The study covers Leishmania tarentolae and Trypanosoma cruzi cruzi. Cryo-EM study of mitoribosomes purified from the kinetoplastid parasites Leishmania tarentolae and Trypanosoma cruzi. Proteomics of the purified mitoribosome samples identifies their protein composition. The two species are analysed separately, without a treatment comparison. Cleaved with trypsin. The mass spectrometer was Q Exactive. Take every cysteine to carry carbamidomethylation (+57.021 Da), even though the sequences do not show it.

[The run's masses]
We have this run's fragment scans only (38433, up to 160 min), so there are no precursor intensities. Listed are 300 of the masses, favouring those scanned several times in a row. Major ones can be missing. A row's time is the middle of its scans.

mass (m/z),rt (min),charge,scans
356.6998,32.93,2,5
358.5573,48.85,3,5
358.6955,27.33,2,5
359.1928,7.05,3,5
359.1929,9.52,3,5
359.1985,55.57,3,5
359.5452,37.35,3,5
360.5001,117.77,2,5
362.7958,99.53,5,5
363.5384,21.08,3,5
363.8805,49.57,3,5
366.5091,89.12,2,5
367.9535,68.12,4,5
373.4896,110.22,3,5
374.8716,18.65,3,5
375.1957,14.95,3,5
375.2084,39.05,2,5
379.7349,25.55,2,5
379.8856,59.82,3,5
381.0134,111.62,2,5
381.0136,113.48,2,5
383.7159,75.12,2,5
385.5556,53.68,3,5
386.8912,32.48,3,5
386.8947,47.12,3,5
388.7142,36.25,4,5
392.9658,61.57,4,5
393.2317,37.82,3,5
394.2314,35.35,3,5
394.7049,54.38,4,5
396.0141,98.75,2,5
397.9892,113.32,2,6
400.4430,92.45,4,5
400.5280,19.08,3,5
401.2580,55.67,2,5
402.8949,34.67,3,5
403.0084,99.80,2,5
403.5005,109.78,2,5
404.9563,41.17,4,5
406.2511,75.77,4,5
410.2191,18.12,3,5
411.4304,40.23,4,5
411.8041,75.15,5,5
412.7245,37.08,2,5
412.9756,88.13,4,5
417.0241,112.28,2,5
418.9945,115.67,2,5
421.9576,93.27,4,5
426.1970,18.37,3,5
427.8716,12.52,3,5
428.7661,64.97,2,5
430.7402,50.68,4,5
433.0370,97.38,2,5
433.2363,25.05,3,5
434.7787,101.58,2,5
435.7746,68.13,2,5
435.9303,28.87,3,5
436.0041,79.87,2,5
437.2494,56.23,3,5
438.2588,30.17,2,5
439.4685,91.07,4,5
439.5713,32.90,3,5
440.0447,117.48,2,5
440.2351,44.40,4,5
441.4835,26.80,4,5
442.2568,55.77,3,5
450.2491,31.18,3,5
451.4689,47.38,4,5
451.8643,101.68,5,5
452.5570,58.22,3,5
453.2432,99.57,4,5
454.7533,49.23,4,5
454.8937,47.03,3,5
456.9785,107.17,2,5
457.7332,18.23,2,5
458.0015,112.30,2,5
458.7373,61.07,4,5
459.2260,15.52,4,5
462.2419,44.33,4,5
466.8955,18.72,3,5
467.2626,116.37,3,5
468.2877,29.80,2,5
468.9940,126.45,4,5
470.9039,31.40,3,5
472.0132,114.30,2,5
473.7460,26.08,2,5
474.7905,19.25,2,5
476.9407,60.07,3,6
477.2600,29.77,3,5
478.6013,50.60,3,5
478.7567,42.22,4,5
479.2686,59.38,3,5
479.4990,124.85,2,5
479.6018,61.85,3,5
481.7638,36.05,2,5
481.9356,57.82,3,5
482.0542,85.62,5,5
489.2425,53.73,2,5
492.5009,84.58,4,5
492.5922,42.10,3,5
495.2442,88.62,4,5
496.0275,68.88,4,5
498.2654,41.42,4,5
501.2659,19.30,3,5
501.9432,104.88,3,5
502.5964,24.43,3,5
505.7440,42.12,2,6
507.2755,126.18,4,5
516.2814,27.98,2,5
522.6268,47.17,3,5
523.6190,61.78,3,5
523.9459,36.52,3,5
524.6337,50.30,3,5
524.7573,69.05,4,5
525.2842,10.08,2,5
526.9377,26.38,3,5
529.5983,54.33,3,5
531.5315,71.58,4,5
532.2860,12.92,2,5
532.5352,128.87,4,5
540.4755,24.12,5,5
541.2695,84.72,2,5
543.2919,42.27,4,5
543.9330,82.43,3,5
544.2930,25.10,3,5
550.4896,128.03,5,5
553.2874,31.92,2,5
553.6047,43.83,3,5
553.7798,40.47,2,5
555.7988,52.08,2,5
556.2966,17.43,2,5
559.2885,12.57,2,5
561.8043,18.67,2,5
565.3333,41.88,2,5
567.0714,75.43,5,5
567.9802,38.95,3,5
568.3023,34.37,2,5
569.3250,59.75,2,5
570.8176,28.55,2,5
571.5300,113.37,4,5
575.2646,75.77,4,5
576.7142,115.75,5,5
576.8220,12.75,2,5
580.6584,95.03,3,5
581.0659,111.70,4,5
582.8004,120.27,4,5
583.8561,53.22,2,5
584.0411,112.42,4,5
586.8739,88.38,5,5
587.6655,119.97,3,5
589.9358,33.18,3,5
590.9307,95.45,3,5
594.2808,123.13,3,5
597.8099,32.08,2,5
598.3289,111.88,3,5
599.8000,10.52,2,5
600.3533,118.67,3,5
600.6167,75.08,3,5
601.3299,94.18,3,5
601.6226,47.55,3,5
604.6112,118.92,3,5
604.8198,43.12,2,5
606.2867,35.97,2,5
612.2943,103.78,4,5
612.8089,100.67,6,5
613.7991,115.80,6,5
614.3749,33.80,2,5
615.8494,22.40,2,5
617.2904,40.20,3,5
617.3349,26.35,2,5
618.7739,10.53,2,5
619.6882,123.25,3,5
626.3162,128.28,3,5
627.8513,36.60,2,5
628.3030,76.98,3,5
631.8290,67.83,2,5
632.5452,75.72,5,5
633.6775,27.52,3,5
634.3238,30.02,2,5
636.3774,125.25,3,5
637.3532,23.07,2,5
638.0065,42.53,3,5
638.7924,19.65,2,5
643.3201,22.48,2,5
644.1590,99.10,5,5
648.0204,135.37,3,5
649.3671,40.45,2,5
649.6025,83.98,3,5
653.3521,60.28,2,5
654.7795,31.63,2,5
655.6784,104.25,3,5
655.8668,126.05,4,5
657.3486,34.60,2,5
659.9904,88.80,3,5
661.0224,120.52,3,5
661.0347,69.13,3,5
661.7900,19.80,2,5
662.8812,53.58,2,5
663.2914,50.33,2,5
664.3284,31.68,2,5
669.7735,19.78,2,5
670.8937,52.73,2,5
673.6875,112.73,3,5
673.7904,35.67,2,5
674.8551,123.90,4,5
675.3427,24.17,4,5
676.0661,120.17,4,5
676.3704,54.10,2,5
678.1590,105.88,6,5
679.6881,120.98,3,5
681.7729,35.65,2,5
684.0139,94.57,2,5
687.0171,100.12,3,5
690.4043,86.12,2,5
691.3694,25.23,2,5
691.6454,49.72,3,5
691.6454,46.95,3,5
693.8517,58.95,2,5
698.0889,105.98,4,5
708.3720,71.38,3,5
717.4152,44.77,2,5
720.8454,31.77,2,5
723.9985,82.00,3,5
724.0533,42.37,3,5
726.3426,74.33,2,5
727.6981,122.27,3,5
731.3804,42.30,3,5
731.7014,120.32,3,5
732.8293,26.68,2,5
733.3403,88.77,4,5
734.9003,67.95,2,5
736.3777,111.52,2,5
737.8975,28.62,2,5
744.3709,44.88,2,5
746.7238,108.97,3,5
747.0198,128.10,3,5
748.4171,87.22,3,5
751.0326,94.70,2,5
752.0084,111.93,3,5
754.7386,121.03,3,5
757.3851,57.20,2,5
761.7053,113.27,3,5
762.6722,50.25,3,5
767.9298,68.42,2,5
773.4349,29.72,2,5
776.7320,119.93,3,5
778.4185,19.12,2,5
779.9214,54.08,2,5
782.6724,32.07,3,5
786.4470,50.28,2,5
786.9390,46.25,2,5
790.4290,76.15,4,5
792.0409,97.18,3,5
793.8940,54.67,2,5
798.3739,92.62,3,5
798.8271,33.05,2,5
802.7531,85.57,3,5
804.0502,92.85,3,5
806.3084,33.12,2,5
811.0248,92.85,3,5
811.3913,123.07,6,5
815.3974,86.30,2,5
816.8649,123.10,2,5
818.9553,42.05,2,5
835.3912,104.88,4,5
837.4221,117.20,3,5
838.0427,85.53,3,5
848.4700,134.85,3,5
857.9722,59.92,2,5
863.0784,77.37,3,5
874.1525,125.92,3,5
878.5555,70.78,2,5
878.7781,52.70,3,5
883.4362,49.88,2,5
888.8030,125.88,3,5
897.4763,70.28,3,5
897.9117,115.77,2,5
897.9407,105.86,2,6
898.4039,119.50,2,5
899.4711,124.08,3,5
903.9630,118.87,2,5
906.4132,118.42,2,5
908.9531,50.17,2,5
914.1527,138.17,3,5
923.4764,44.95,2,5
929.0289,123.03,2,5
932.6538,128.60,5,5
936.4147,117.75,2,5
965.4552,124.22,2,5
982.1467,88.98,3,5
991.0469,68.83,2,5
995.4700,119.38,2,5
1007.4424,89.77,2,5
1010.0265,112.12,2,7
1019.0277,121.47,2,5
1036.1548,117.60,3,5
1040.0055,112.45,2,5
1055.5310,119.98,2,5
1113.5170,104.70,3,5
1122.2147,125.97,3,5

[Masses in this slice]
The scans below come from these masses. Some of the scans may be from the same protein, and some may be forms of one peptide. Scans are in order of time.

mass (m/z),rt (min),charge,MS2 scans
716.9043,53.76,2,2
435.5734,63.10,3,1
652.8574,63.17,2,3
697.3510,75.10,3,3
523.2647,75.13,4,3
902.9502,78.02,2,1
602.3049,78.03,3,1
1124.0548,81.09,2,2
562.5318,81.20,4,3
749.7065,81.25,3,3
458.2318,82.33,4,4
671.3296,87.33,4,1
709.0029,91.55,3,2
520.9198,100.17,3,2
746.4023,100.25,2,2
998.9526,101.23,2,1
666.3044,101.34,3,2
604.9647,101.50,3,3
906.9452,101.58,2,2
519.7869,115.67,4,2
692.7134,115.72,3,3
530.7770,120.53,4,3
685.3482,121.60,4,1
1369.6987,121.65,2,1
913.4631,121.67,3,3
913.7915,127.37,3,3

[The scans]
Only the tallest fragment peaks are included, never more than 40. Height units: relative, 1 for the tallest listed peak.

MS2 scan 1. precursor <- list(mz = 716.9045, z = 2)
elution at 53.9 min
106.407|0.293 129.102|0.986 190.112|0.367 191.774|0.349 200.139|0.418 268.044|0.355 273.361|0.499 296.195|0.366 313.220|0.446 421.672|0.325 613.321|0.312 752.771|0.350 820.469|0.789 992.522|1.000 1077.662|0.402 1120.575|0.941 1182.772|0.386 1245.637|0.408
Ion assignments: 200.139 -> b(2) | 296.195 -> b(3)-17 | 313.220 -> b(3) | 613.321 -> b(6) | 820.469 -> y(8) | 992.522 -> y(10) | 1120.575 -> y(11)
Top candidate: KAIQGDGAVARPHL
Reliability: probable, 90%
Protein: Putative metallo-peptidase clan MH family M18 (ECC02_000826, A0A7J6YGR0, Trypanosoma cruzi)

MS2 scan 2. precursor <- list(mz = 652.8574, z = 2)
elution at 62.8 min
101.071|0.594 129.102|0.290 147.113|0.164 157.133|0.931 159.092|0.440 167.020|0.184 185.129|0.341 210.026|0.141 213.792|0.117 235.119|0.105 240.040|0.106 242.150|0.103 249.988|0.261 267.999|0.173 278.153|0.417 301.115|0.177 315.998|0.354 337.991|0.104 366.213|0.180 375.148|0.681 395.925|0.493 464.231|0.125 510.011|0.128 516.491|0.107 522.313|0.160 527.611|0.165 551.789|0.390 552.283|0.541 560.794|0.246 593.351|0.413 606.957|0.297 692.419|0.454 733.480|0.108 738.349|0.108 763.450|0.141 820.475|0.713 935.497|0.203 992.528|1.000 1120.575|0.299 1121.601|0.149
Compared with scan 1, this peptide measures about 128.09 Da lighter. The peaks in common include scan 1's y(8), y(10) and y(11). Shifted by that mass: that scan's b(3) to 185.129 (b(2) here).
Ion assignments: 101.071 -> Imm-Q | 157.133 -> a(2) | 185.129 -> b(2) | 235.119 -> internal-PH | 242.150 -> internal-IQ | 301.115 -> internal-QGD | 366.213 -> y(3) | 522.313 -> y(4) | 551.789 -> y(11)-18^2 | 552.283 -> y(11)-17^2 | 560.794 -> y(11)^2 | 593.351 -> y(5) | 692.419 -> y(6) | 763.450 -> y(7) | 820.475 -> y(8) | 935.497 -> y(9) | 992.528 -> y(10) | 1120.575 -> y(11)
Top candidate: AIQGDGAVARPHL
Reliability: confident, 99%
Protein: Putative metallo-peptidase clan MH family M18 (ECC02_000826, A0A7J6YGR0, Trypanosoma cruzi)

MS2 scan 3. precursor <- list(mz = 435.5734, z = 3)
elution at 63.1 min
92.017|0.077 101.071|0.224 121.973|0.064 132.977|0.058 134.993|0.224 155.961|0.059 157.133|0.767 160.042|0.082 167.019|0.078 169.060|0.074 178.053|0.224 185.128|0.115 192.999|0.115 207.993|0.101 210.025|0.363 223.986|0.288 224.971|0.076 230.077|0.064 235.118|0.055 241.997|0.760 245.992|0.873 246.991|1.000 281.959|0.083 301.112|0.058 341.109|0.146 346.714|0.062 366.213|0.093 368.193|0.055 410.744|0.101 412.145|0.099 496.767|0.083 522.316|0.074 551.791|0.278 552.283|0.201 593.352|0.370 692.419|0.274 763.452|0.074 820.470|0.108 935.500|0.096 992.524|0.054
Same neutral mass as scan 2, at another charge and at about the same time. Shared peaks include that scan's y(3), y(4), y(5), y(6), y(7), y(8), y(9) and y(10).
Ion assignments: 101.071 -> Imm-Q | 157.133 -> a(2) | 185.128 -> b(2) | 230.077 -> internal-GDG | 301.112 -> internal-QGD | 346.714 -> y(6)^2 | 366.213 -> y(3) | 410.744 -> y(8)^2 | 496.767 -> y(10)^2 | 522.316 -> y(4) | 551.791 -> y(11)-18^2 | 552.283 -> y(11)-17^2 | 593.352 -> y(5) | 692.419 -> y(6) | 763.452 -> y(7) | 820.470 -> y(8) | 935.500 -> y(9) | 992.524 -> y(10)
Top candidate: AIQGDGAVARPHL
Reliability: confident, 99%
Protein: Putative metallo-peptidase clan MH family M18 (ECC02_000826, A0A7J6YGR0, Trypanosoma cruzi)

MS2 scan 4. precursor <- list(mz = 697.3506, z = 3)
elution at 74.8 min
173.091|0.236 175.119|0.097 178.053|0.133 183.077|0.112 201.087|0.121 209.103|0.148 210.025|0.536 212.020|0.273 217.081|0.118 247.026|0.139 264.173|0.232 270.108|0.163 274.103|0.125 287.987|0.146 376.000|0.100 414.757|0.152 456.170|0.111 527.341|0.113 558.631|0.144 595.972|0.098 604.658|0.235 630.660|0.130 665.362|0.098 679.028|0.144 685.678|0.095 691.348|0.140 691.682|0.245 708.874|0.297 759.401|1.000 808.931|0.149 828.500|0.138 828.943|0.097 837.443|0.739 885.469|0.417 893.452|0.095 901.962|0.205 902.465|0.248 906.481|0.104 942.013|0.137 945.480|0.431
Ion assignments: 173.091 -> a(2) | 175.119 -> y(1) | 183.077 -> b(2)-18 | 201.087 -> b(2) | 217.081 -> internal-SE | 270.108 -> b(3)-18 | 274.103 -> internal-SEG | 414.757 -> y(7)^2 | 456.170 -> b(5)-18 | 630.660 -> y(17)^3 | 665.362 -> y(11)^2 | 691.348 -> precursor-18^3 | 691.682 -> precursor-18^3 M+1 | 708.874 -> y(12)^2 | 759.401 -> y(13)^2 | 808.931 -> y(14)^2 | 828.500 -> y(7) | 837.443 -> y(15)^2 | 893.452 -> y(16)-17^2 | 901.962 -> y(16)^2 | 902.465 -> y(16)^2 M+1 | 945.480 -> y(17)^2
Top candidate: EASEGVTSEEKDAALLRER
Reliability: confident, 99%
Protein: a variant or close relative of Enoyl-CoA hydratase/isomerase domain-containing protein (C3747_85g224, A0A2V2WJM7, Trypanosoma cruzi)

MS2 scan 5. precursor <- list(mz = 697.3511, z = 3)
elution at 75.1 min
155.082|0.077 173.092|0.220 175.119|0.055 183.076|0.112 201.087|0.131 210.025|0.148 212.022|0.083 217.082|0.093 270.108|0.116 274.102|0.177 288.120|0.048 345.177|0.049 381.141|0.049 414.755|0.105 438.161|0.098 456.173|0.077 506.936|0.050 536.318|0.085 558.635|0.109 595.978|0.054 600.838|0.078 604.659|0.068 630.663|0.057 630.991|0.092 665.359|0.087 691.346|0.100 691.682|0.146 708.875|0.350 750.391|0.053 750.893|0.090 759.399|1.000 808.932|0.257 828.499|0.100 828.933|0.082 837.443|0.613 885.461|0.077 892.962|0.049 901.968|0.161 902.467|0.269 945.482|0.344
The same precursor as scan 4 and at about the same time. The peaks in common include scan 4's y(7)^2, y(11)^2, y(12)^2, y(13)^2, y(14)^2, y(15)^2, y(16)^2 and y(17)^2.
Ion assignments: 173.092 -> a(2) | 175.119 -> y(1) | 183.076 -> b(2)-18 | 201.087 -> b(2) | 217.082 -> internal-SE | 270.108 -> b(3)-18 | 274.102 -> internal-SEG | 288.120 -> b(3) | 345.177 -> internal-GVTS | 414.755 -> y(7)^2 | 456.173 -> b(5)-18 | 536.318 -> y(9)^2 | 600.838 -> y(10)^2 | 665.359 -> y(11)^2 | 691.346 -> precursor-18^3 | 691.682 -> precursor-18^3 M+1 | 708.875 -> y(12)^2 | 750.391 -> y(13)-18^2 | 750.893 -> y(13)-18^2 M+1 | 759.399 -> y(13)^2 | 808.932 -> y(14)^2 | 828.499 -> y(7) | 828.933 -> y(15)-17^2 | 837.443 -> y(15)^2 | 892.962 -> y(16)-18^2 | 901.968 -> y(16)^2 | 902.467 -> y(16)^2 M+1 | 945.482 -> y(17)^2
Top candidate: EASEGVTSEEKDAALLRER
Reliability: confident, 99%
Protein: a variant or close relative of Enoyl-CoA hydratase/isomerase domain-containing protein (C3747_85g224, A0A2V2WJM7, Trypanosoma cruzi)

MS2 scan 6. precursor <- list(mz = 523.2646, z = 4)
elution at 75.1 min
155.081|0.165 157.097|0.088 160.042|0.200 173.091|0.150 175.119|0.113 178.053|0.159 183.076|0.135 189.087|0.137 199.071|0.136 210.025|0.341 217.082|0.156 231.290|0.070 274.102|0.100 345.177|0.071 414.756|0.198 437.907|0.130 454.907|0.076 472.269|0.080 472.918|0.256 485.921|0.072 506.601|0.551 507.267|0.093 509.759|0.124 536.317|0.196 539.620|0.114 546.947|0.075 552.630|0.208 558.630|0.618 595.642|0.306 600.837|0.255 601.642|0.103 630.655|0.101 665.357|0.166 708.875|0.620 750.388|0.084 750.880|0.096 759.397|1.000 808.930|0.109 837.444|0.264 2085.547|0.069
Same neutral mass as scan 4, at another charge and at about the same time. Recurring here: scan 4's y(1), y(7)^2, y(11)^2, y(12)^2, y(13)^2, y(14)^2, y(15)^2 and y(17)^3.
Ion assignments: 157.097 -> internal-GV | 173.091 -> a(2) | 175.119 -> y(1) | 183.076 -> b(2)-18 | 189.087 -> internal-TS | 199.071 -> internal-SE-18 | 217.082 -> internal-SE | 274.102 -> internal-SEG | 345.177 -> internal-GVTS | 414.756 -> y(7)^2 | 472.269 -> y(8)^2 | 472.918 -> y(12)^3 | 506.601 -> y(13)^3 | 536.317 -> y(9)^2 | 539.620 -> y(14)^3 | 558.630 -> y(15)^3 | 600.837 -> y(10)^2 | 601.642 -> y(16)^3 | 630.655 -> y(17)^3 | 665.357 -> y(11)^2 | 708.875 -> y(12)^2 | 750.388 -> y(13)-18^2 | 750.880 -> y(13)-17^2 | 759.397 -> y(13)^2 | 808.930 -> y(14)^2 | 837.444 -> y(15)^2
Top candidate: EASEGVTSEEKDAALLRER
Reliability: confident, 99%
Protein: a variant or close relative of Enoyl-CoA hydratase/isomerase domain-containing protein (C3747_85g224, A0A2V2WJM7, Trypanosoma cruzi)

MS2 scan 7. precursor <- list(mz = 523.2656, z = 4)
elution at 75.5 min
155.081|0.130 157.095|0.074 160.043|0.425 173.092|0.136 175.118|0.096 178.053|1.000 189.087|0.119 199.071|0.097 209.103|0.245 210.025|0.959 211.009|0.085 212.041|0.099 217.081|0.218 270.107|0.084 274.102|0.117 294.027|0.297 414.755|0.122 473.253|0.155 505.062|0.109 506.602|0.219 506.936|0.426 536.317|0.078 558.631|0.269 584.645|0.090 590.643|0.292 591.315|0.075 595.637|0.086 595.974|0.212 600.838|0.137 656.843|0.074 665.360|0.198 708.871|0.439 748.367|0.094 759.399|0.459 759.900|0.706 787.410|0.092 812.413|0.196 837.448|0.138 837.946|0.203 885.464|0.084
The same neutral mass as scan 5, at another charge and at about the same time. Recurring here: scan 5's y(1), y(7)^2, y(9)^2, y(10)^2, y(11)^2, y(12)^2, y(13)^2 and y(15)^2.
Ion assignments: 173.092 -> a(2) | 175.118 -> y(1) | 270.107 -> b(3)-18 | 274.102 -> internal-SEG | 414.755 -> y(7)^2 | 506.602 -> y(13)^3 | 536.317 -> y(9)^2 | 558.631 -> y(15)^3 | 600.838 -> y(10)^2 | 656.843 -> y(11)-17^2 | 665.360 -> y(11)^2 | 708.871 -> y(12)^2 | 759.399 -> y(13)^2 | 759.900 -> y(13)^2 M+1 | 837.448 -> y(15)^2 | 837.946 -> y(15)^2 M+1
Top candidate: EASEGVTSEEKDAALLRER
Reliability: probable, 90%
Protein: a variant or close relative of Enoyl-CoA hydratase/isomerase domain-containing protein (C3747_85g224, A0A2V2WJM7, Trypanosoma cruzi)

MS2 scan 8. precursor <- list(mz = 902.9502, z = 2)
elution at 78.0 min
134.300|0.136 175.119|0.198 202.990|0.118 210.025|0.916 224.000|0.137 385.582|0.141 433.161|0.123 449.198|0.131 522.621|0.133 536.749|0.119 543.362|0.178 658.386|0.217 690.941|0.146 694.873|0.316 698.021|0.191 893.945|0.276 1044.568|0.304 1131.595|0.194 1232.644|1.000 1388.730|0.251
Against scan 4, this peptide measures about 285.14 Da lighter. Recurring here: scan 4's y(1). Moved by the same mass, divided by the ion's charge: scan 4's y(7) to 543.362 (y(5) here), y(15)^2 to 694.873 (y(13)^2 here).
Ion assignments: 175.119 -> y(1) | 543.362 -> y(5) | 658.386 -> y(6) | 694.873 -> y(13)^2 | 893.945 -> precursor-18^2 | 1044.568 -> y(9) | 1131.595 -> y(10) | 1232.644 -> y(11) | 1388.730 -> y(13)
Top candidate: EASEGVTSEEKDAALLR
Reliability: probable, 90%
Protein: a variant or close relative of Enoyl-CoA hydratase/isomerase domain-containing protein (C3747_85g224, A0A2V2WJM7, Trypanosoma cruzi)

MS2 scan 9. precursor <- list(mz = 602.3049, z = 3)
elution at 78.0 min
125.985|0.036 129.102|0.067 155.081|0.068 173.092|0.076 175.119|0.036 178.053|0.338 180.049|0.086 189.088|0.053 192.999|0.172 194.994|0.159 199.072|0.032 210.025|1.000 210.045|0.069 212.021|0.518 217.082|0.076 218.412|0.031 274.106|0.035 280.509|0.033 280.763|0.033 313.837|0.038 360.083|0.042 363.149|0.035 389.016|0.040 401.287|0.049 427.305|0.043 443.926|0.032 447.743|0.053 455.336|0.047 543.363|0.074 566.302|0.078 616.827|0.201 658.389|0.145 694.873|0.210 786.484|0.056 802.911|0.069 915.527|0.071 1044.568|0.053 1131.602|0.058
Same neutral mass as scan 8, in a different charge state and at about the same time. Recurring here: scan 8's y(1), y(5), y(6), y(9), y(10) and y(13)^2.
Ion assignments: 173.092 -> a(2) | 175.119 -> y(1) | 274.106 -> internal-SEG | 401.287 -> y(3) | 543.363 -> y(5) | 566.302 -> y(10)^2 | 616.827 -> y(11)^2 | 658.389 -> y(6) | 694.873 -> y(13)^2 | 786.484 -> y(7) | 802.911 -> y(15)^2 | 915.527 -> y(8) | 1044.568 -> y(9) | 1131.602 -> y(10)
Top candidate: EASEGVTSEEKDAALLR
Reliability: confident, 99%
Protein: a variant or close relative of Enoyl-CoA hydratase/isomerase domain-containing protein (C3747_85g224, A0A2V2WJM7, Trypanosoma cruzi)

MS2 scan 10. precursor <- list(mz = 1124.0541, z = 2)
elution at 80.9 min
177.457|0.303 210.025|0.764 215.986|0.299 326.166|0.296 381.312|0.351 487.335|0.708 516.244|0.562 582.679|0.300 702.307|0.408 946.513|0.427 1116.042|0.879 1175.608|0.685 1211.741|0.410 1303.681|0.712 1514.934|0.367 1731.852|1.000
Ion assignments: 487.335 -> y(4) | 516.244 -> b(5) | 702.307 -> b(7) | 946.513 -> y(8) | 1175.608 -> y(10) | 1303.681 -> y(11) | 1731.852 -> y(15)
Top candidate: SGNKEGEELQQTACLDALKR
Reliability: probable, 90%
Protein: a variant or close relative of Enoyl-CoA hydratase/isomerase domain-containing protein (C3747_85g224, A0A2V2WJM7, Trypanosoma cruzi)

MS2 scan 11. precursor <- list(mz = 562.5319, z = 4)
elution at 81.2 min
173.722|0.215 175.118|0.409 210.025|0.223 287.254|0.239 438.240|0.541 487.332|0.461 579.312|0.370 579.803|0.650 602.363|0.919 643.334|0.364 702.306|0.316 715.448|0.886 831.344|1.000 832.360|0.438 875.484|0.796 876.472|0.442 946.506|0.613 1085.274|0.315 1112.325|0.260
The same neutral mass as scan 10, in a different charge state and at about the same time. The peaks in common include that scan's b(7), y(4) and y(8).
Ion assignments: 175.118 -> y(1) | 438.240 -> y(7)^2 | 487.332 -> y(4) | 579.312 -> y(10)-18^2 | 579.803 -> y(10)-17^2 | 602.363 -> y(5) | 643.334 -> y(11)-18^2 | 702.306 -> b(7) | 715.448 -> y(6) | 831.344 -> b(8) | 875.484 -> y(7) | 946.506 -> y(8)
Top candidate: SGNKEGEELQQTACLDALKR
Reliability: probable, 90%
Protein: a variant or close relative of Enoyl-CoA hydratase/isomerase domain-containing protein (C3747_85g224, A0A2V2WJM7, Trypanosoma cruzi)

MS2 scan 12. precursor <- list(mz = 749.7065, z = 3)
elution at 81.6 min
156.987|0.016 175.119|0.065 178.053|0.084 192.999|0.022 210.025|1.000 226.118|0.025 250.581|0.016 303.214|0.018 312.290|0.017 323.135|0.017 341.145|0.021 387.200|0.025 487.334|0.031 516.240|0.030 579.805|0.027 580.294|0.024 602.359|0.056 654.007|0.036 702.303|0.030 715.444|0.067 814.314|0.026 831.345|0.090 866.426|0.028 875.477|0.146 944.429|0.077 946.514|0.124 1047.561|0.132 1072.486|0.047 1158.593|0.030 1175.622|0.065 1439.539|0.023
The same neutral mass as scan 11, at another charge and at about the same time. Recurring here: that scan's b(7), b(8), y(1), y(4), y(5), y(6), y(7) and y(8).
Ion assignments: 175.119 -> y(1) | 303.214 -> y(2) | 387.200 -> b(4) | 487.334 -> y(4) | 516.240 -> b(5) | 579.805 -> y(10)-17^2 | 602.359 -> y(5) | 702.303 -> b(7) | 715.444 -> y(6) | 814.314 -> b(8)-17 | 831.345 -> b(8) | 875.477 -> y(7) | 944.429 -> b(9) | 946.514 -> y(8) | 1047.561 -> y(9) | 1072.486 -> b(10) | 1158.593 -> y(10)-17 | 1175.622 -> y(10)
Top candidate: SGNKEGEELQQTACLDALKR
Reliability: confident, 99%
Protein: a variant or close relative of Enoyl-CoA hydratase/isomerase domain-containing protein (C3747_85g224, A0A2V2WJM7, Trypanosoma cruzi)

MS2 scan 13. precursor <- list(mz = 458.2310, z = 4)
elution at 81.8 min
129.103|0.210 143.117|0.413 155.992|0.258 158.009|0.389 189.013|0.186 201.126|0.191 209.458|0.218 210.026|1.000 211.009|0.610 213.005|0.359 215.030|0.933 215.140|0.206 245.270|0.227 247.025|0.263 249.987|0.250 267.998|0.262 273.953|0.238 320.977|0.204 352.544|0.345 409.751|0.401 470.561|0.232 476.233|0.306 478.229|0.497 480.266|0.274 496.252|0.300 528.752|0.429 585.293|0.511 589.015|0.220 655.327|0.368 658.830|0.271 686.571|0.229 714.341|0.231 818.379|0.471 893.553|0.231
Ion assignments: 478.229 -> y(7)^2 | 496.252 -> b(5)-18 | 528.752 -> y(8)^2 | 585.293 -> y(9)^2 | 655.327 -> y(5) | 658.830 -> y(10)^2 | 714.341 -> y(11)-17^2
Top candidate: QSGIQFLTHYNTHQR
Reliability: probable, 90%
Protein: Enoyl-CoA hydratase/isomerase domain-containing protein (C3747_85g224, A0A2V2WJM7, Trypanosoma cruzi)

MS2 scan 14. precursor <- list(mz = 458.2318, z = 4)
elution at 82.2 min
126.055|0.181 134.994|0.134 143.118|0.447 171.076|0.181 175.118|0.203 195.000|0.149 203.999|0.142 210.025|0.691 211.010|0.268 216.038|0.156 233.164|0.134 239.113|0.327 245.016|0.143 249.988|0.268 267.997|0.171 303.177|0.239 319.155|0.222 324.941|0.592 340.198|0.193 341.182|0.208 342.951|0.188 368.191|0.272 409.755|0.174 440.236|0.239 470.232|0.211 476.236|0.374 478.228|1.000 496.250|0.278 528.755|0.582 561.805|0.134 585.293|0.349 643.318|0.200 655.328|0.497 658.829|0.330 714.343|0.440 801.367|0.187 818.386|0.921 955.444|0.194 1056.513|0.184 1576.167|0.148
The same precursor as scan 13 and at about the same time. Shared peaks include that scan's y(5), y(7)^2, y(8)^2, y(9)^2 and y(10)^2.
Ion assignments: 175.118 -> y(1) | 239.113 -> internal-TH | 303.177 -> y(2) | 319.155 -> y(7)^3 | 368.191 -> b(4)-18 | 440.236 -> y(3) | 478.228 -> y(7)^2 | 496.250 -> b(5)-18 | 528.755 -> y(8)^2 | 585.293 -> y(9)^2 | 643.318 -> b(6)-18 | 655.328 -> y(5) | 658.829 -> y(10)^2 | 714.343 -> y(11)-17^2 | 801.367 -> y(6)-17 | 818.386 -> y(6) | 955.444 -> y(7)
Top candidate: QSGIQFLTHYNTHQR
Reliability: confident, 99%
Protein: Enoyl-CoA hydratase/isomerase domain-containing protein (C3747_85g224, A0A2V2WJM7, Trypanosoma cruzi)

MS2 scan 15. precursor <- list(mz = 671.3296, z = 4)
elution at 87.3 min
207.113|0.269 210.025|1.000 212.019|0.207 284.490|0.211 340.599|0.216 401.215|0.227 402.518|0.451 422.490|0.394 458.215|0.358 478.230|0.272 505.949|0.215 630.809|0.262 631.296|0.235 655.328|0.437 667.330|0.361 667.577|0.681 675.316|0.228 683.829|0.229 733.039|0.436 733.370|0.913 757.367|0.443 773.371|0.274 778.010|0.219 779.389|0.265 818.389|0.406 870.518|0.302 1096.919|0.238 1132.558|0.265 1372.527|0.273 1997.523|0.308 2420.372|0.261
Compared with scan 14, the neutral mass is about 852.39 Da heavier. Recurring here: that scan's y(5), y(6) and y(7)^2.
Ion assignments: 207.113 -> a(2) | 478.230 -> y(7)^2 | 655.328 -> y(5) | 675.316 -> b(12)-17^2 | 683.829 -> b(12)^2 | 733.039 -> y(18)^3 | 733.370 -> y(18)^3 M+1 | 757.367 -> b(13)^2 | 779.389 -> y(12)^2 | 818.389 -> y(6)
Top candidate: YANHPNRQSGIQFLTHYNTHQR
Reliability: probable, 90%
Protein: Enoyl-CoA hydratase/isomerase domain-containing protein (C3747_85g224, A0A2V2WJM7, Trypanosoma cruzi)

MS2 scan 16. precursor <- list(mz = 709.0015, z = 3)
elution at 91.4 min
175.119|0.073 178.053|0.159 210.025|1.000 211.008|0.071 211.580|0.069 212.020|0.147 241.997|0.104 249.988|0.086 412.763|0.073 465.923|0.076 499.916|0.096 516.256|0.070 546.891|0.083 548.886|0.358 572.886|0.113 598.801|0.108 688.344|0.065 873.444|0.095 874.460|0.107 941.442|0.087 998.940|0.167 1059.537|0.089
Ion assignments: 175.119 -> y(1) | 598.801 -> y(10)^2 | 688.344 -> y(6) | 941.442 -> y(15)^2 | 1059.537 -> y(9)
Top candidate: KDYIDYMHWGKEQGQAR
Reliability: probable, 90%
Protein: Enoyl-CoA hydratase/isomerase domain-containing protein (C3747_85g224, A0A2V2WJM7, Trypanosoma cruzi)

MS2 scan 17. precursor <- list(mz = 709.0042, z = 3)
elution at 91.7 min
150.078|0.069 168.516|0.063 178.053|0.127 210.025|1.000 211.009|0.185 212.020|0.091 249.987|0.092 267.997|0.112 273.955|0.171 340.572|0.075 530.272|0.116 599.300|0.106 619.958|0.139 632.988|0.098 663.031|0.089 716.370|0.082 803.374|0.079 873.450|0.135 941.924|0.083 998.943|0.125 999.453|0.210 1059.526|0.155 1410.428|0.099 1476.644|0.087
Ion assignments: 530.272 -> y(9)^2 | 803.374 -> y(13)^2 | 873.450 -> y(8) | 998.943 -> y(16)^2 | 999.453 -> y(16)^2 M+1 | 1059.526 -> y(9)
Top candidate: KDYIDYMHWGKEQGQAR
Reliability: probable, 90%
Protein: Enoyl-CoA hydratase/isomerase domain-containing protein (C3747_85g224, A0A2V2WJM7, Trypanosoma cruzi)

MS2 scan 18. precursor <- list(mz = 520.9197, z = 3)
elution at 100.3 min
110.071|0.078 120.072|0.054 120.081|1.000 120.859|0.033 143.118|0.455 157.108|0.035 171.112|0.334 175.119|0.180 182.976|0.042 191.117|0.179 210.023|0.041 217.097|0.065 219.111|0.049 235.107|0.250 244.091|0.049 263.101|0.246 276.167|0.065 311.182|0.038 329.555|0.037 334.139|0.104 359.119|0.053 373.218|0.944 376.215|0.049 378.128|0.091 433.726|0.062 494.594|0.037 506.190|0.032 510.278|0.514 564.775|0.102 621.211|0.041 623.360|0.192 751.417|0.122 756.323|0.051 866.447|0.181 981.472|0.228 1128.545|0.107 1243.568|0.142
Ion assignments: 110.071 -> Imm-H | 120.081 -> Imm-F | 143.118 -> a(2) | 157.108 -> y(1)-18 | 171.112 -> b(2) | 175.119 -> y(1) | 191.117 -> internal-AF-28 | 219.111 -> internal-AF | 235.107 -> internal-FD-28 | 244.091 -> internal-DQ | 263.101 -> internal-FD | 276.167 -> y(2) | 334.139 -> internal-AFD | 359.119 -> internal-DDQ | 373.218 -> y(3) | 376.215 -> y(6)^2 | 378.128 -> internal-DFD | 433.726 -> y(7)^2 | 506.190 -> internal-FDDQ | 510.278 -> y(4) | 564.775 -> y(9)^2 | 623.360 -> y(5) | 751.417 -> y(6) | 866.447 -> y(7) | 981.472 -> y(8) | 1128.545 -> y(9) | 1243.568 -> y(10)
Top candidate: VAFDFDDQLHPTR
Reliability: confident, 99%
Protein: Enoyl-CoA hydratase/isomerase domain-containing protein (C3747_85g224, A0A2V2WJM7, Trypanosoma cruzi)

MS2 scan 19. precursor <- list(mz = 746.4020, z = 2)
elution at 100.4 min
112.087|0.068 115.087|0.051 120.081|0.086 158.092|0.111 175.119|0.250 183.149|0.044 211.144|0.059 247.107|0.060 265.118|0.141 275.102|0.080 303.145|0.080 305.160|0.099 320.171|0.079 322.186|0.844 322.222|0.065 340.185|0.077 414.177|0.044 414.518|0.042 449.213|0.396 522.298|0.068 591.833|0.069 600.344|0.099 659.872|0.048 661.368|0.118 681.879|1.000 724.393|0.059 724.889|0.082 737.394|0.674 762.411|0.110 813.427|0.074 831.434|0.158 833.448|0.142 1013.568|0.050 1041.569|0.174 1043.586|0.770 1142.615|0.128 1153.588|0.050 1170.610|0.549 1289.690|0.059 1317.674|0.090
Ion assignments: 112.087 -> Imm-R-17 | 120.081 -> Imm-F | 158.092 -> y(1)-17 | 175.119 -> y(1) | 183.149 -> internal-PL-28 | 211.144 -> internal-PL | 265.118 -> a(2) | 275.102 -> b(2)-18 | 305.160 -> y(2)-17 | 320.171 -> internal-YR | 322.186 -> y(2) | 340.185 -> internal-PIE | 449.213 -> b(3) | 522.298 -> y(9)^2 | 591.833 -> y(10)-17^2 | 600.344 -> y(10)^2 | 661.368 -> y(5) | 681.879 -> y(11)^2 | 737.394 -> precursor-18^2 | 762.411 -> y(6) | 813.427 -> b(7)-18 | 831.434 -> b(7) | 833.448 -> y(7) | 1013.568 -> a(9) | 1041.569 -> b(9) | 1043.586 -> y(9) | 1142.615 -> a(10) | 1153.588 -> b(10)-17 | 1170.610 -> b(10) | 1289.690 -> a(11) | 1317.674 -> b(11)
Top candidate: EYRPLATPIEFR
Reliability: confident, 99%
Protein: Enoyl-CoA hydratase/isomerase domain-containing protein (C3747_85g224, A0A2V2WJM7, Trypanosoma cruzi)

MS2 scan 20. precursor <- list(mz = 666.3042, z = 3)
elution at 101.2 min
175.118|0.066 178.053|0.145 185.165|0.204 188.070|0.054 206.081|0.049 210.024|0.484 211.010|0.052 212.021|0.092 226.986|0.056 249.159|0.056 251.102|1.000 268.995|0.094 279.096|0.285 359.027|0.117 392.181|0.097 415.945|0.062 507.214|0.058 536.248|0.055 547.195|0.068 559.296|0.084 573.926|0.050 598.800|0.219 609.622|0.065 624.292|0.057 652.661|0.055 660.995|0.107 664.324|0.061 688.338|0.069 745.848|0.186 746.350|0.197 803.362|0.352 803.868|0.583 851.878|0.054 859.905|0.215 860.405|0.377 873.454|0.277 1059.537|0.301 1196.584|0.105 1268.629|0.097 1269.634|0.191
Compared with scan 16, the neutral mass is about 128.09 Da lighter. Shared peaks include that scan's y(1), y(6), y(9) and y(10)^2.
Ion assignments: 175.118 -> y(1) | 251.102 -> a(2) | 279.096 -> b(2) | 392.181 -> b(3) | 507.214 -> b(4) | 547.195 -> internal-DYMH | 559.296 -> y(5) | 598.800 -> y(10)^2 | 664.324 -> y(11)^2 | 688.338 -> y(6) | 745.848 -> y(12)^2 | 746.350 -> y(12)^2 M+1 | 803.362 -> y(13)^2 | 803.868 -> y(13)^2 M+1 | 859.905 -> y(14)^2 | 860.405 -> y(14)^2 M+1 | 873.454 -> y(8) | 1059.537 -> y(9) | 1196.584 -> y(10)
Top candidate: DYIDYMHWGKEQGQAR
Reliability: confident, 99%
Protein: Enoyl-CoA hydratase/isomerase domain-containing protein (C3747_85g224, A0A2V2WJM7, Trypanosoma cruzi)

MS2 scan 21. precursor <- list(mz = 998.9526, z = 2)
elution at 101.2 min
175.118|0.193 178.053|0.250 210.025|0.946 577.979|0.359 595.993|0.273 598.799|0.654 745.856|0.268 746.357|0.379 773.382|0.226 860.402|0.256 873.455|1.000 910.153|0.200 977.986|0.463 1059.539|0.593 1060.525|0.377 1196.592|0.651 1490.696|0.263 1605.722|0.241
Same neutral mass as scan 20, at another charge and at about the same time. Shared peaks include that scan's y(1), y(8), y(9), y(10), y(10)^2 and y(12)^2.
Ion assignments: 175.118 -> y(1) | 598.799 -> y(10)^2 | 745.856 -> y(12)^2 | 746.357 -> y(12)^2 M+1 | 873.455 -> y(8) | 1059.539 -> y(9) | 1196.592 -> y(10) | 1490.696 -> y(12) | 1605.722 -> y(13)
Top candidate: DYIDYMHWGKEQGQAR
Reliability: probable, 90%
Protein: Enoyl-CoA hydratase/isomerase domain-containing protein (C3747_85g224, A0A2V2WJM7, Trypanosoma cruzi)

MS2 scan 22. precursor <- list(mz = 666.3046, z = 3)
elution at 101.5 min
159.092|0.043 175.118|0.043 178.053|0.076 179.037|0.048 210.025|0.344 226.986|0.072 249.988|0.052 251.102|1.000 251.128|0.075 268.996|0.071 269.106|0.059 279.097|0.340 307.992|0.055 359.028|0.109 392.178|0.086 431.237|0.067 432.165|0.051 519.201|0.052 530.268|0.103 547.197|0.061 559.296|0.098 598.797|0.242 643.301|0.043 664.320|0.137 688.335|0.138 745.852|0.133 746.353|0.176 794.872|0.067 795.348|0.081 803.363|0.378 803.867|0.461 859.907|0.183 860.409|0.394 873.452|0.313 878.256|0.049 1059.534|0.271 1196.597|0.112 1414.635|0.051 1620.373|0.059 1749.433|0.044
Same precursor as scan 20 and at about the same time. Recurring here: that scan's y(8), y(9), y(10), y(10)^2, y(11)^2, y(12)^2, y(13)^2 and y(14)^2.
Ion assignments: 159.092 -> Imm-W | 175.118 -> y(1) | 251.102 -> a(2) | 269.106 -> internal-MH | 279.097 -> b(2) | 392.178 -> b(3) | 431.237 -> y(4) | 530.268 -> y(9)^2 | 547.197 -> internal-DYMH | 559.296 -> y(5) | 598.797 -> y(10)^2 | 664.320 -> y(11)^2 | 688.335 -> y(6) | 745.852 -> y(12)^2 | 746.353 -> y(12)^2 M+1 | 803.363 -> y(13)^2 | 803.867 -> y(13)^2 M+1 | 859.907 -> y(14)^2 | 873.452 -> y(8) | 1059.534 -> y(9) | 1196.597 -> y(10)
Top candidate: DYIDYMHWGKEQGQAR
Reliability: confident, 99%
Protein: Enoyl-CoA hydratase/isomerase domain-containing protein (C3747_85g224, A0A2V2WJM7, Trypanosoma cruzi)

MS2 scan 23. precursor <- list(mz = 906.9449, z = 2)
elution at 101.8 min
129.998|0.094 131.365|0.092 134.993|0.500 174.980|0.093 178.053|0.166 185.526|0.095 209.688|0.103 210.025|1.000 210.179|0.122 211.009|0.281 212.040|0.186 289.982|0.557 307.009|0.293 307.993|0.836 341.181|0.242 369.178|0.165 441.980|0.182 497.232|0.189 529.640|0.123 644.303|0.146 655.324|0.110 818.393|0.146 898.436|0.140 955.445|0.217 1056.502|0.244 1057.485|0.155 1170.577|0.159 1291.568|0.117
Relative to scan 14, this peptide measures about 17.02 Da lighter. Shared peaks include that scan's y(5), y(6) and y(7).
Ion assignments: 341.181 -> a(4) | 369.178 -> b(4) | 497.232 -> b(5) | 644.303 -> b(6) | 655.324 -> y(5) | 818.393 -> y(6) | 898.436 -> precursor-17^2 | 955.445 -> y(7) | 1056.502 -> y(8)
Top candidate: [Gln->pyro-Glu]-QSGIQFLTHYNTHQR
Reliability: confident, 99%
Protein: Enoyl-CoA hydratase/isomerase domain-containing protein (C3747_85g224, A0A2V2WJM7, Trypanosoma cruzi)

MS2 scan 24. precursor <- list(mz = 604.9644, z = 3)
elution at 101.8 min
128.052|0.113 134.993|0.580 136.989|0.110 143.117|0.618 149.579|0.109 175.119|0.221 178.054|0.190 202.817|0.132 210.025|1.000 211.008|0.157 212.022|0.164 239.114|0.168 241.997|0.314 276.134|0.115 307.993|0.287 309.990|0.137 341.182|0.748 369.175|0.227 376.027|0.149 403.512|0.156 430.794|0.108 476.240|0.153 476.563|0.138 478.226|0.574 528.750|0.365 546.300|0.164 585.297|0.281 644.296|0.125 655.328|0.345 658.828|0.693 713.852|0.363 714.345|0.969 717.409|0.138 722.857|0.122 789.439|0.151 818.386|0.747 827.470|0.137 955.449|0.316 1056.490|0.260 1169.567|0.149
The same neutral mass as scan 23, in a different charge state and at about the same time. The peaks in common include scan 23's b(4), b(6), y(5), y(6), y(7) and y(8).
Ion assignments: 175.119 -> y(1) | 239.114 -> internal-TH | 276.134 -> internal-QF | 341.182 -> a(4) | 369.175 -> b(4) | 478.226 -> y(7)^2 | 528.750 -> y(8)^2 | 585.297 -> y(9)^2 | 644.296 -> b(6) | 655.328 -> y(5) | 658.828 -> y(10)^2 | 713.852 -> y(11)-18^2 | 714.345 -> y(11)-17^2 | 722.857 -> y(11)^2 | 818.386 -> y(6) | 955.449 -> y(7) | 1056.490 -> y(8) | 1169.567 -> y(9)
Top candidate: [Gln->pyro-Glu]-QSGIQFLTHYNTHQR
Reliability: confident, 99%
Protein: Enoyl-CoA hydratase/isomerase domain-containing protein (C3747_85g224, A0A2V2WJM7, Trypanosoma cruzi)

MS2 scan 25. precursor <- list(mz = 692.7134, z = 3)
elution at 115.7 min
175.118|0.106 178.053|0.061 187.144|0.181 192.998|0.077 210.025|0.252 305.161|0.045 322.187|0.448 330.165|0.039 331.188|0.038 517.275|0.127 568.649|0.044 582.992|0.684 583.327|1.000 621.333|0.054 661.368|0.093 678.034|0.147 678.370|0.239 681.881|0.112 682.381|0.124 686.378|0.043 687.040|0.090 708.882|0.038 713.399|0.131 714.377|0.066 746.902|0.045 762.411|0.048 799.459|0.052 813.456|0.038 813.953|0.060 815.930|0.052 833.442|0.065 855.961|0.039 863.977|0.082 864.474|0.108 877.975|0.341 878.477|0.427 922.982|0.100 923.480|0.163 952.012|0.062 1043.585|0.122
Relative to scan 19, the neutral mass is about 584.33 Da heavier. The peaks in common include that scan's y(1), y(2), y(5), y(6), y(7), y(9) and y(11)^2.
Ion assignments: 175.118 -> y(1) | 187.144 -> a(2) | 305.161 -> y(2)-17 | 322.187 -> y(2) | 330.165 -> b(3) | 331.188 -> y(5)^2 | 517.275 -> b(8)^2 | 582.992 -> y(14)^3 | 583.327 -> y(14)^3 M+1 | 621.333 -> y(15)^3 | 661.368 -> y(5) | 681.881 -> y(11)^2 | 682.381 -> y(11)^2 M+1 | 686.378 -> a(6) | 687.040 -> precursor-17^3 | 714.377 -> b(6) | 762.411 -> y(6) | 813.456 -> b(14)^2 | 813.953 -> b(14)^2 M+1 | 815.930 -> y(13)-17^2 | 833.442 -> y(7) | 877.975 -> b(15)^2 | 878.477 -> b(15)^2 M+1 | 922.982 -> y(15)-17^2 | 923.480 -> y(15)-17^2 M+1 | 1043.585 -> y(9)
Top candidate: TLDVREYRPLATPIEFR
Reliability: confident, 99%
Protein: Enoyl-CoA hydratase/isomerase domain-containing protein (C3747_85g224, A0A2V2WJM7, Trypanosoma cruzi)

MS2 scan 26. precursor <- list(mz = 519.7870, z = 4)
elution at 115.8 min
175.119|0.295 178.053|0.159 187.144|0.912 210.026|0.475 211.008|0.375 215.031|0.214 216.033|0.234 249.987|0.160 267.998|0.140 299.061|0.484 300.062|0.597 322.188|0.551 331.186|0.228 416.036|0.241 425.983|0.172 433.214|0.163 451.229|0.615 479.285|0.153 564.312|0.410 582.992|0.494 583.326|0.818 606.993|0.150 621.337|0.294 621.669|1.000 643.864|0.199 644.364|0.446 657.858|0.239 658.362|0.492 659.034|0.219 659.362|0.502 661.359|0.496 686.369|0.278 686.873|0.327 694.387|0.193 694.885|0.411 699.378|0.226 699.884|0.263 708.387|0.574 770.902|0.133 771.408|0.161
The same neutral mass as scan 25, in a different charge state and at about the same time. Recurring here: that scan's y(1), y(2), y(5), y(5)^2, y(14)^3 and y(15)^3.
Ion assignments: 175.119 -> y(1) | 187.144 -> a(2) | 322.188 -> y(2) | 331.186 -> y(5)^2 | 433.214 -> y(3)-18 | 451.229 -> y(3) | 564.312 -> y(4) | 582.992 -> y(14)^3 | 583.326 -> y(14)^3 M+1 | 621.337 -> y(15)^3 | 657.858 -> b(11)^2 | 659.034 -> y(16)^3 | 661.359 -> y(5) | 699.378 -> b(12)-18^2 | 699.884 -> b(12)-18^2 M+1 | 708.387 -> b(12)^2
Top candidate: TLDVREYRPLATPIEFR
Reliability: confident, 99%
Protein: Enoyl-CoA hydratase/isomerase domain-containing protein (C3747_85g224, A0A2V2WJM7, Trypanosoma cruzi)

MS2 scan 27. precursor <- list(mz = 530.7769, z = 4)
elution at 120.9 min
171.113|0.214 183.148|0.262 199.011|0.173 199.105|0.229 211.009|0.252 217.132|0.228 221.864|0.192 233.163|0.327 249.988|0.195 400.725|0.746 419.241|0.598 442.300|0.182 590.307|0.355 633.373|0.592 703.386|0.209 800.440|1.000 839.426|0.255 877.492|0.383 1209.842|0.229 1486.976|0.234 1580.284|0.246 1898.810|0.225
Ion assignments: 171.113 -> a(2) | 199.105 -> b(2) | 419.241 -> y(3) | 633.373 -> y(5) | 839.426 -> y(14)^2 | 877.492 -> y(7)
Top candidate: TPPFKDANEKDPFTLLMR
Reliability: probable, 90%
Protein: Putative metallo-peptidase clan MH family M18 (ECC02_000826, A0A7J6YGR0, Trypanosoma cruzi)

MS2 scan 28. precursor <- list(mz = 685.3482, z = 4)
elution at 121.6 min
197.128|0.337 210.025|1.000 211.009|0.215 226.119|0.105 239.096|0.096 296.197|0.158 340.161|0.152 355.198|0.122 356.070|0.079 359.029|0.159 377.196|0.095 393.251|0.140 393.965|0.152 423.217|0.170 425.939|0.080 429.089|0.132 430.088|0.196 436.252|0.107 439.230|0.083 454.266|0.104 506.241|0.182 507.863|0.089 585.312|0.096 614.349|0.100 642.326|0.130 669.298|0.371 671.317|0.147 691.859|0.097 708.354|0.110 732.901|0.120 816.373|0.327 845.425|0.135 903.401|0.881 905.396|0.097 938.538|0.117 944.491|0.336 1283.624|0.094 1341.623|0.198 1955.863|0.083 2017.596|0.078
Ion assignments: 296.197 -> internal-PVV | 340.161 -> internal-PQN | 355.198 -> b(4) | 377.196 -> y(3) | 393.251 -> internal-PVVP | 436.252 -> b(5)-18 | 439.230 -> internal-VPQN | 454.266 -> b(5) | 506.241 -> y(4) | 669.298 -> y(5) | 671.317 -> y(11)^2 | 816.373 -> y(6) | 903.401 -> y(7) | 1341.623 -> y(11)
Top candidate: GTPVVPPLQSNAHVPQNVSFYEMAR
Reliability: probable, 90%
Protein: a variant or close relative of Enoyl-CoA hydratase/isomerase domain-containing protein (C3747_85g224, A0A2V2WJM7, Trypanosoma cruzi)

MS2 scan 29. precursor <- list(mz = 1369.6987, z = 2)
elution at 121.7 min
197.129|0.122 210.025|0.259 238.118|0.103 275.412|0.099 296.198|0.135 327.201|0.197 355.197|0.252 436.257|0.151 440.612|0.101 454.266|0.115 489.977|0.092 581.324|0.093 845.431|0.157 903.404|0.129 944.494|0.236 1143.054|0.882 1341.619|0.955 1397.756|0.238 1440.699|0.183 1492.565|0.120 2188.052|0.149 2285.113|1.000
The same neutral mass as scan 28, in a different charge state and at about the same time. Recurring here: that scan's b(4), b(5), y(7) and y(11).
Ion assignments: 197.129 -> internal-PV | 238.118 -> b(3)-18 | 296.198 -> internal-PVV | 327.201 -> a(4) | 355.197 -> b(4) | 436.257 -> b(5)-18 | 454.266 -> b(5) | 903.404 -> y(7) | 1143.054 -> y(20)^2 | 1341.619 -> y(11) | 1397.756 -> b(14) | 1440.699 -> y(12) | 2188.052 -> y(19) | 2285.113 -> y(20)
Top candidate: GTPVVPPLQSNAHVPQNVSFYEMAR
Reliability: probable, 90%
Protein: a variant or close relative of Enoyl-CoA hydratase/isomerase domain-containing protein (C3747_85g224, A0A2V2WJM7, Trypanosoma cruzi)

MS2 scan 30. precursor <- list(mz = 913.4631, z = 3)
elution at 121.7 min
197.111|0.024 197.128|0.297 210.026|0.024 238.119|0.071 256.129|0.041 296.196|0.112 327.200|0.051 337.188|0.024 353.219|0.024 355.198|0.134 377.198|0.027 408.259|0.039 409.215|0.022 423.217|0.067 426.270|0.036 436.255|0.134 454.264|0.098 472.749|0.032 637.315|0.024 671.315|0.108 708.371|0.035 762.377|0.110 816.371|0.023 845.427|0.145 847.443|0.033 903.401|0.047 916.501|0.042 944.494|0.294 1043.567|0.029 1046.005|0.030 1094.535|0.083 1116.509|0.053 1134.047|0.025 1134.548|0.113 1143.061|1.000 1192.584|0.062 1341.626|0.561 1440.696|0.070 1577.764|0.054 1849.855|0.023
The same neutral mass as scan 28, at another charge and at about the same time. Shared peaks include that scan's b(4), b(5), y(3), y(6), y(7), y(11) and y(11)^2.
Ion assignments: 197.128 -> internal-PV | 238.119 -> b(3)-18 | 256.129 -> b(3) | 296.196 -> internal-PVV | 327.200 -> a(4) | 337.188 -> b(4)-18 | 355.198 -> b(4) | 377.198 -> y(3) | 426.270 -> a(5) | 436.255 -> b(5)-18 | 454.264 -> b(5) | 671.315 -> y(11)^2 | 816.371 -> y(6) | 903.401 -> y(7) | 1046.005 -> y(18)^2 | 1094.535 -> y(19)^2 | 1116.509 -> y(9) | 1134.047 -> y(20)-18^2 | 1134.548 -> y(20)-17^2 | 1143.061 -> y(20)^2 | 1192.584 -> y(21)^2 | 1341.626 -> y(11) | 1440.696 -> y(12) | 1577.764 -> y(13) | 1849.855 -> y(16)
Top candidate: GTPVVPPLQSNAHVPQNVSFYEMAR
Reliability: confident, 99%
Protein: a variant or close relative of Enoyl-CoA hydratase/isomerase domain-containing protein (C3747_85g224, A0A2V2WJM7, Trypanosoma cruzi)

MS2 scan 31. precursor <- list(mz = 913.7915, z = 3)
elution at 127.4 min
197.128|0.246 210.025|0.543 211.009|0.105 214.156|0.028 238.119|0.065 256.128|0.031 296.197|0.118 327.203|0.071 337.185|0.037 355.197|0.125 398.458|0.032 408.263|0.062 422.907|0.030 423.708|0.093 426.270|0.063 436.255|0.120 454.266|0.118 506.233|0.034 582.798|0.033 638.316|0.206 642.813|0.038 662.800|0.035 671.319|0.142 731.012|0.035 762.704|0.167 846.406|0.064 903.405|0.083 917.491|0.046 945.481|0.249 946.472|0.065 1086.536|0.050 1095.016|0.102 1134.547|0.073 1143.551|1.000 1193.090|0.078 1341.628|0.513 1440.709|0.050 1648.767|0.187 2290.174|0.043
Against scan 29, this peptide measures about 0.97 Da heavier. Recurring here: that scan's b(4), b(5), y(7), y(11) and y(12). Shifted by that mass, divided by the ion's charge: that scan's y(20)^2 to 1143.551.
Ion assignments: 197.128 -> internal-PV | 238.119 -> b(3)-18 | 256.128 -> b(3) | 296.197 -> internal-PVV | 327.203 -> a(4) | 337.185 -> b(4)-18 | 355.197 -> b(4) | 426.270 -> a(5) | 436.255 -> b(5)-18 | 454.266 -> b(5) | 506.233 -> y(4) | 638.316 -> internal-PPLQSN[Deamidated] | 662.800 -> y(11)-17^2 | 671.319 -> y(11)^2 | 903.405 -> y(7) | 1095.016 -> y(19)^2 | 1134.547 -> y(20)-18^2 | 1143.551 -> y(20)^2 | 1193.090 -> y(21)^2 | 1341.628 -> y(11) | 1440.709 -> y(12) | 1648.767 -> y(14)
Top candidate: GTPVVPPLQSN[Deamidated]AHVPQNVSFYEMAR
Reliability: likely, 80%
Other candidates: GTPVVPPLQ[Deamidated]SNAHVPQNVSFYEMAR (unlikely, 10%)
These differ only in where the modification sits.
Protein: a variant or close relative of Enoyl-CoA hydratase/isomerase domain-containing protein (C3747_85g224, A0A2V2WJM7, Trypanosoma cruzi)

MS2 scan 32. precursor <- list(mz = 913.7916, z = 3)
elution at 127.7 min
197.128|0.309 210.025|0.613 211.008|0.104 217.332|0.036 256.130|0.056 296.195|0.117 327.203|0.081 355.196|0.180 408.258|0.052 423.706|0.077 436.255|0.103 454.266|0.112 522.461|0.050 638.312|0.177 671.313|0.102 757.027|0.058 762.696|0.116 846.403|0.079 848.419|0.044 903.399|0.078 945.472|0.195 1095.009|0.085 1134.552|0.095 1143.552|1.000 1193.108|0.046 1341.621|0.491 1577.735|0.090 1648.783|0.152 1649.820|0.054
Relative to scan 29, this peptide measures about 0.97 Da heavier. Shared peaks include scan 29's b(4), b(5), y(7) and y(11). Shifted by that mass, divided by the ion's charge: scan 29's y(20)^2 to 1143.552.
Ion assignments: 197.128 -> internal-PV | 256.130 -> b(3) | 296.195 -> internal-PVV | 327.203 -> a(4) | 355.196 -> b(4) | 436.255 -> b(5)-18 | 454.266 -> b(5) | 638.312 -> internal-PPLQSN[Deamidated] | 671.313 -> y(11)^2 | 903.399 -> y(7) | 1095.009 -> y(19)^2 | 1134.552 -> y(20)-18^2 | 1143.552 -> y(20)^2 | 1341.621 -> y(11) | 1577.735 -> y(13) | 1648.783 -> y(14)
Top candidate: GTPVVPPLQSN[Deamidated]AHVPQNVSFYEMAR
Reliability: likely, 80%
Other candidates: GTPVVPPLQ[Deamidated]SNAHVPQNVSFYEMAR (unlikely, 10%)
These differ only in where the modification sits.
Protein: a variant or close relative of Enoyl-CoA hydratase/isomerase domain-containing protein (C3747_85g224, A0A2V2WJM7, Trypanosoma cruzi)

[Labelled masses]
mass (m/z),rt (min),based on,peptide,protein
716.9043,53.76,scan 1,KAIQGDGAVARPHL,Putative metallo-peptidase clan MH family M18 (A0A7J6YGR0)
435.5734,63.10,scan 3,AIQGDGAVARPHL,Putative metallo-peptidase clan MH family M18 (A0A7J6YGR0)
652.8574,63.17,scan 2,AIQGDGAVARPHL,Putative metallo-peptidase clan MH family M18 (A0A7J6YGR0)
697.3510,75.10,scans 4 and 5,EASEGVTSEEKDAALLRER,a variant or close relative of Enoyl-CoA hydratase/isomerase domain-containing protein (A0A2V2WJM7)
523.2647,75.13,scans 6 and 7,EASEGVTSEEKDAALLRER,a variant or close relative of Enoyl-CoA hydratase/isomerase domain-containing protein (A0A2V2WJM7)
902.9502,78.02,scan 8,EASEGVTSEEKDAALLR,a variant or close relative of Enoyl-CoA hydratase/isomerase domain-containing protein (A0A2V2WJM7)
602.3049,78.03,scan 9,EASEGVTSEEKDAALLR,a variant or close relative of Enoyl-CoA hydratase/isomerase domain-containing protein (A0A2V2WJM7)
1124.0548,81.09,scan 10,SGNKEGEELQQTACLDALKR,a variant or close relative of Enoyl-CoA hydratase/isomerase domain-containing protein (A0A2V2WJM7)
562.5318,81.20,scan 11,SGNKEGEELQQTACLDALKR,a variant or close relative of Enoyl-CoA hydratase/isomerase domain-containing protein (A0A2V2WJM7)
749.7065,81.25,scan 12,SGNKEGEELQQTACLDALKR,a variant or close relative of Enoyl-CoA hydratase/isomerase domain-containing protein (A0A2V2WJM7)
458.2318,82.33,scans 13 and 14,QSGIQFLTHYNTHQR,Enoyl-CoA hydratase/isomerase domain-containing protein (A0A2V2WJM7)
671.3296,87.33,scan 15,YANHPNRQSGIQFLTHYNTHQR,Enoyl-CoA hydratase/isomerase domain-containing protein (A0A2V2WJM7)
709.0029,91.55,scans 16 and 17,KDYIDYMHWGKEQGQAR,Enoyl-CoA hydratase/isomerase domain-containing protein (A0A2V2WJM7)
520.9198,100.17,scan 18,VAFDFDDQLHPTR,Enoyl-CoA hydratase/isomerase domain-containing protein (A0A2V2WJM7)
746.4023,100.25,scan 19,EYRPLATPIEFR,Enoyl-CoA hydratase/isomerase domain-containing protein (A0A2V2WJM7)
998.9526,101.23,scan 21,DYIDYMHWGKEQGQAR,Enoyl-CoA hydratase/isomerase domain-containing protein (A0A2V2WJM7)
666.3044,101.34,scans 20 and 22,DYIDYMHWGKEQGQAR,Enoyl-CoA hydratase/isomerase domain-containing protein (A0A2V2WJM7)
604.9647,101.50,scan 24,[Gln->pyro-Glu]-QSGIQFLTHYNTHQR,Enoyl-CoA hydratase/isomerase domain-containing protein (A0A2V2WJM7)
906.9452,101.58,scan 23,[Gln->pyro-Glu]-QSGIQFLTHYNTHQR,Enoyl-CoA hydratase/isomerase domain-containing protein (A0A2V2WJM7)
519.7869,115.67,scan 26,TLDVREYRPLATPIEFR,Enoyl-CoA hydratase/isomerase domain-containing protein (A0A2V2WJM7)
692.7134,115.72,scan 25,TLDVREYRPLATPIEFR,Enoyl-CoA hydratase/isomerase domain-containing protein (A0A2V2WJM7)
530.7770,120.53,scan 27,TPPFKDANEKDPFTLLMR,Putative metallo-peptidase clan MH family M18 (A0A7J6YGR0)
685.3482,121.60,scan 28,GTPVVPPLQSNAHVPQNVSFYEMAR,a variant or close relative of Enoyl-CoA hydratase/isomerase domain-containing protein (A0A2V2WJM7)
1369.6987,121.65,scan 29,GTPVVPPLQSNAHVPQNVSFYEMAR,a variant or close relative of Enoyl-CoA hydratase/isomerase domain-containing protein (A0A2V2WJM7)
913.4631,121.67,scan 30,GTPVVPPLQSNAHVPQNVSFYEMAR,a variant or close relative of Enoyl-CoA hydratase/isomerase domain-containing protein (A0A2V2WJM7)
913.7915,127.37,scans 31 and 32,GTPVVPPLQSN[Deamidated]AHVPQNVSFYEMAR (site uncertain),a variant or close relative of Enoyl-CoA hydratase/isomerase domain-containing protein (A0A2V2WJM7)

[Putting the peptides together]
- Scans 1, 2, 3 and 27: 3 peptides of Putative metallo-peptidase clan MH family M18 (ECC02_000826, A0A7J6YGR0, Trypanosoma cruzi). These scans cover residues 362-379 and 438-451 of its 451 residues.
- Scans 4, 5, 6, 7, 8, 9, 10, 11, 12, 13, 14, 15, 16, 17, 18, 19, 20, 21, 22, 23, 24, 25, 26, 28, 29, 30, 31 and 32: 11 peptides of Enoyl-CoA hydratase/isomerase domain-containing protein (C3747_85g224, A0A2V2WJM7, Trypanosoma cruzi) or of its close relatives.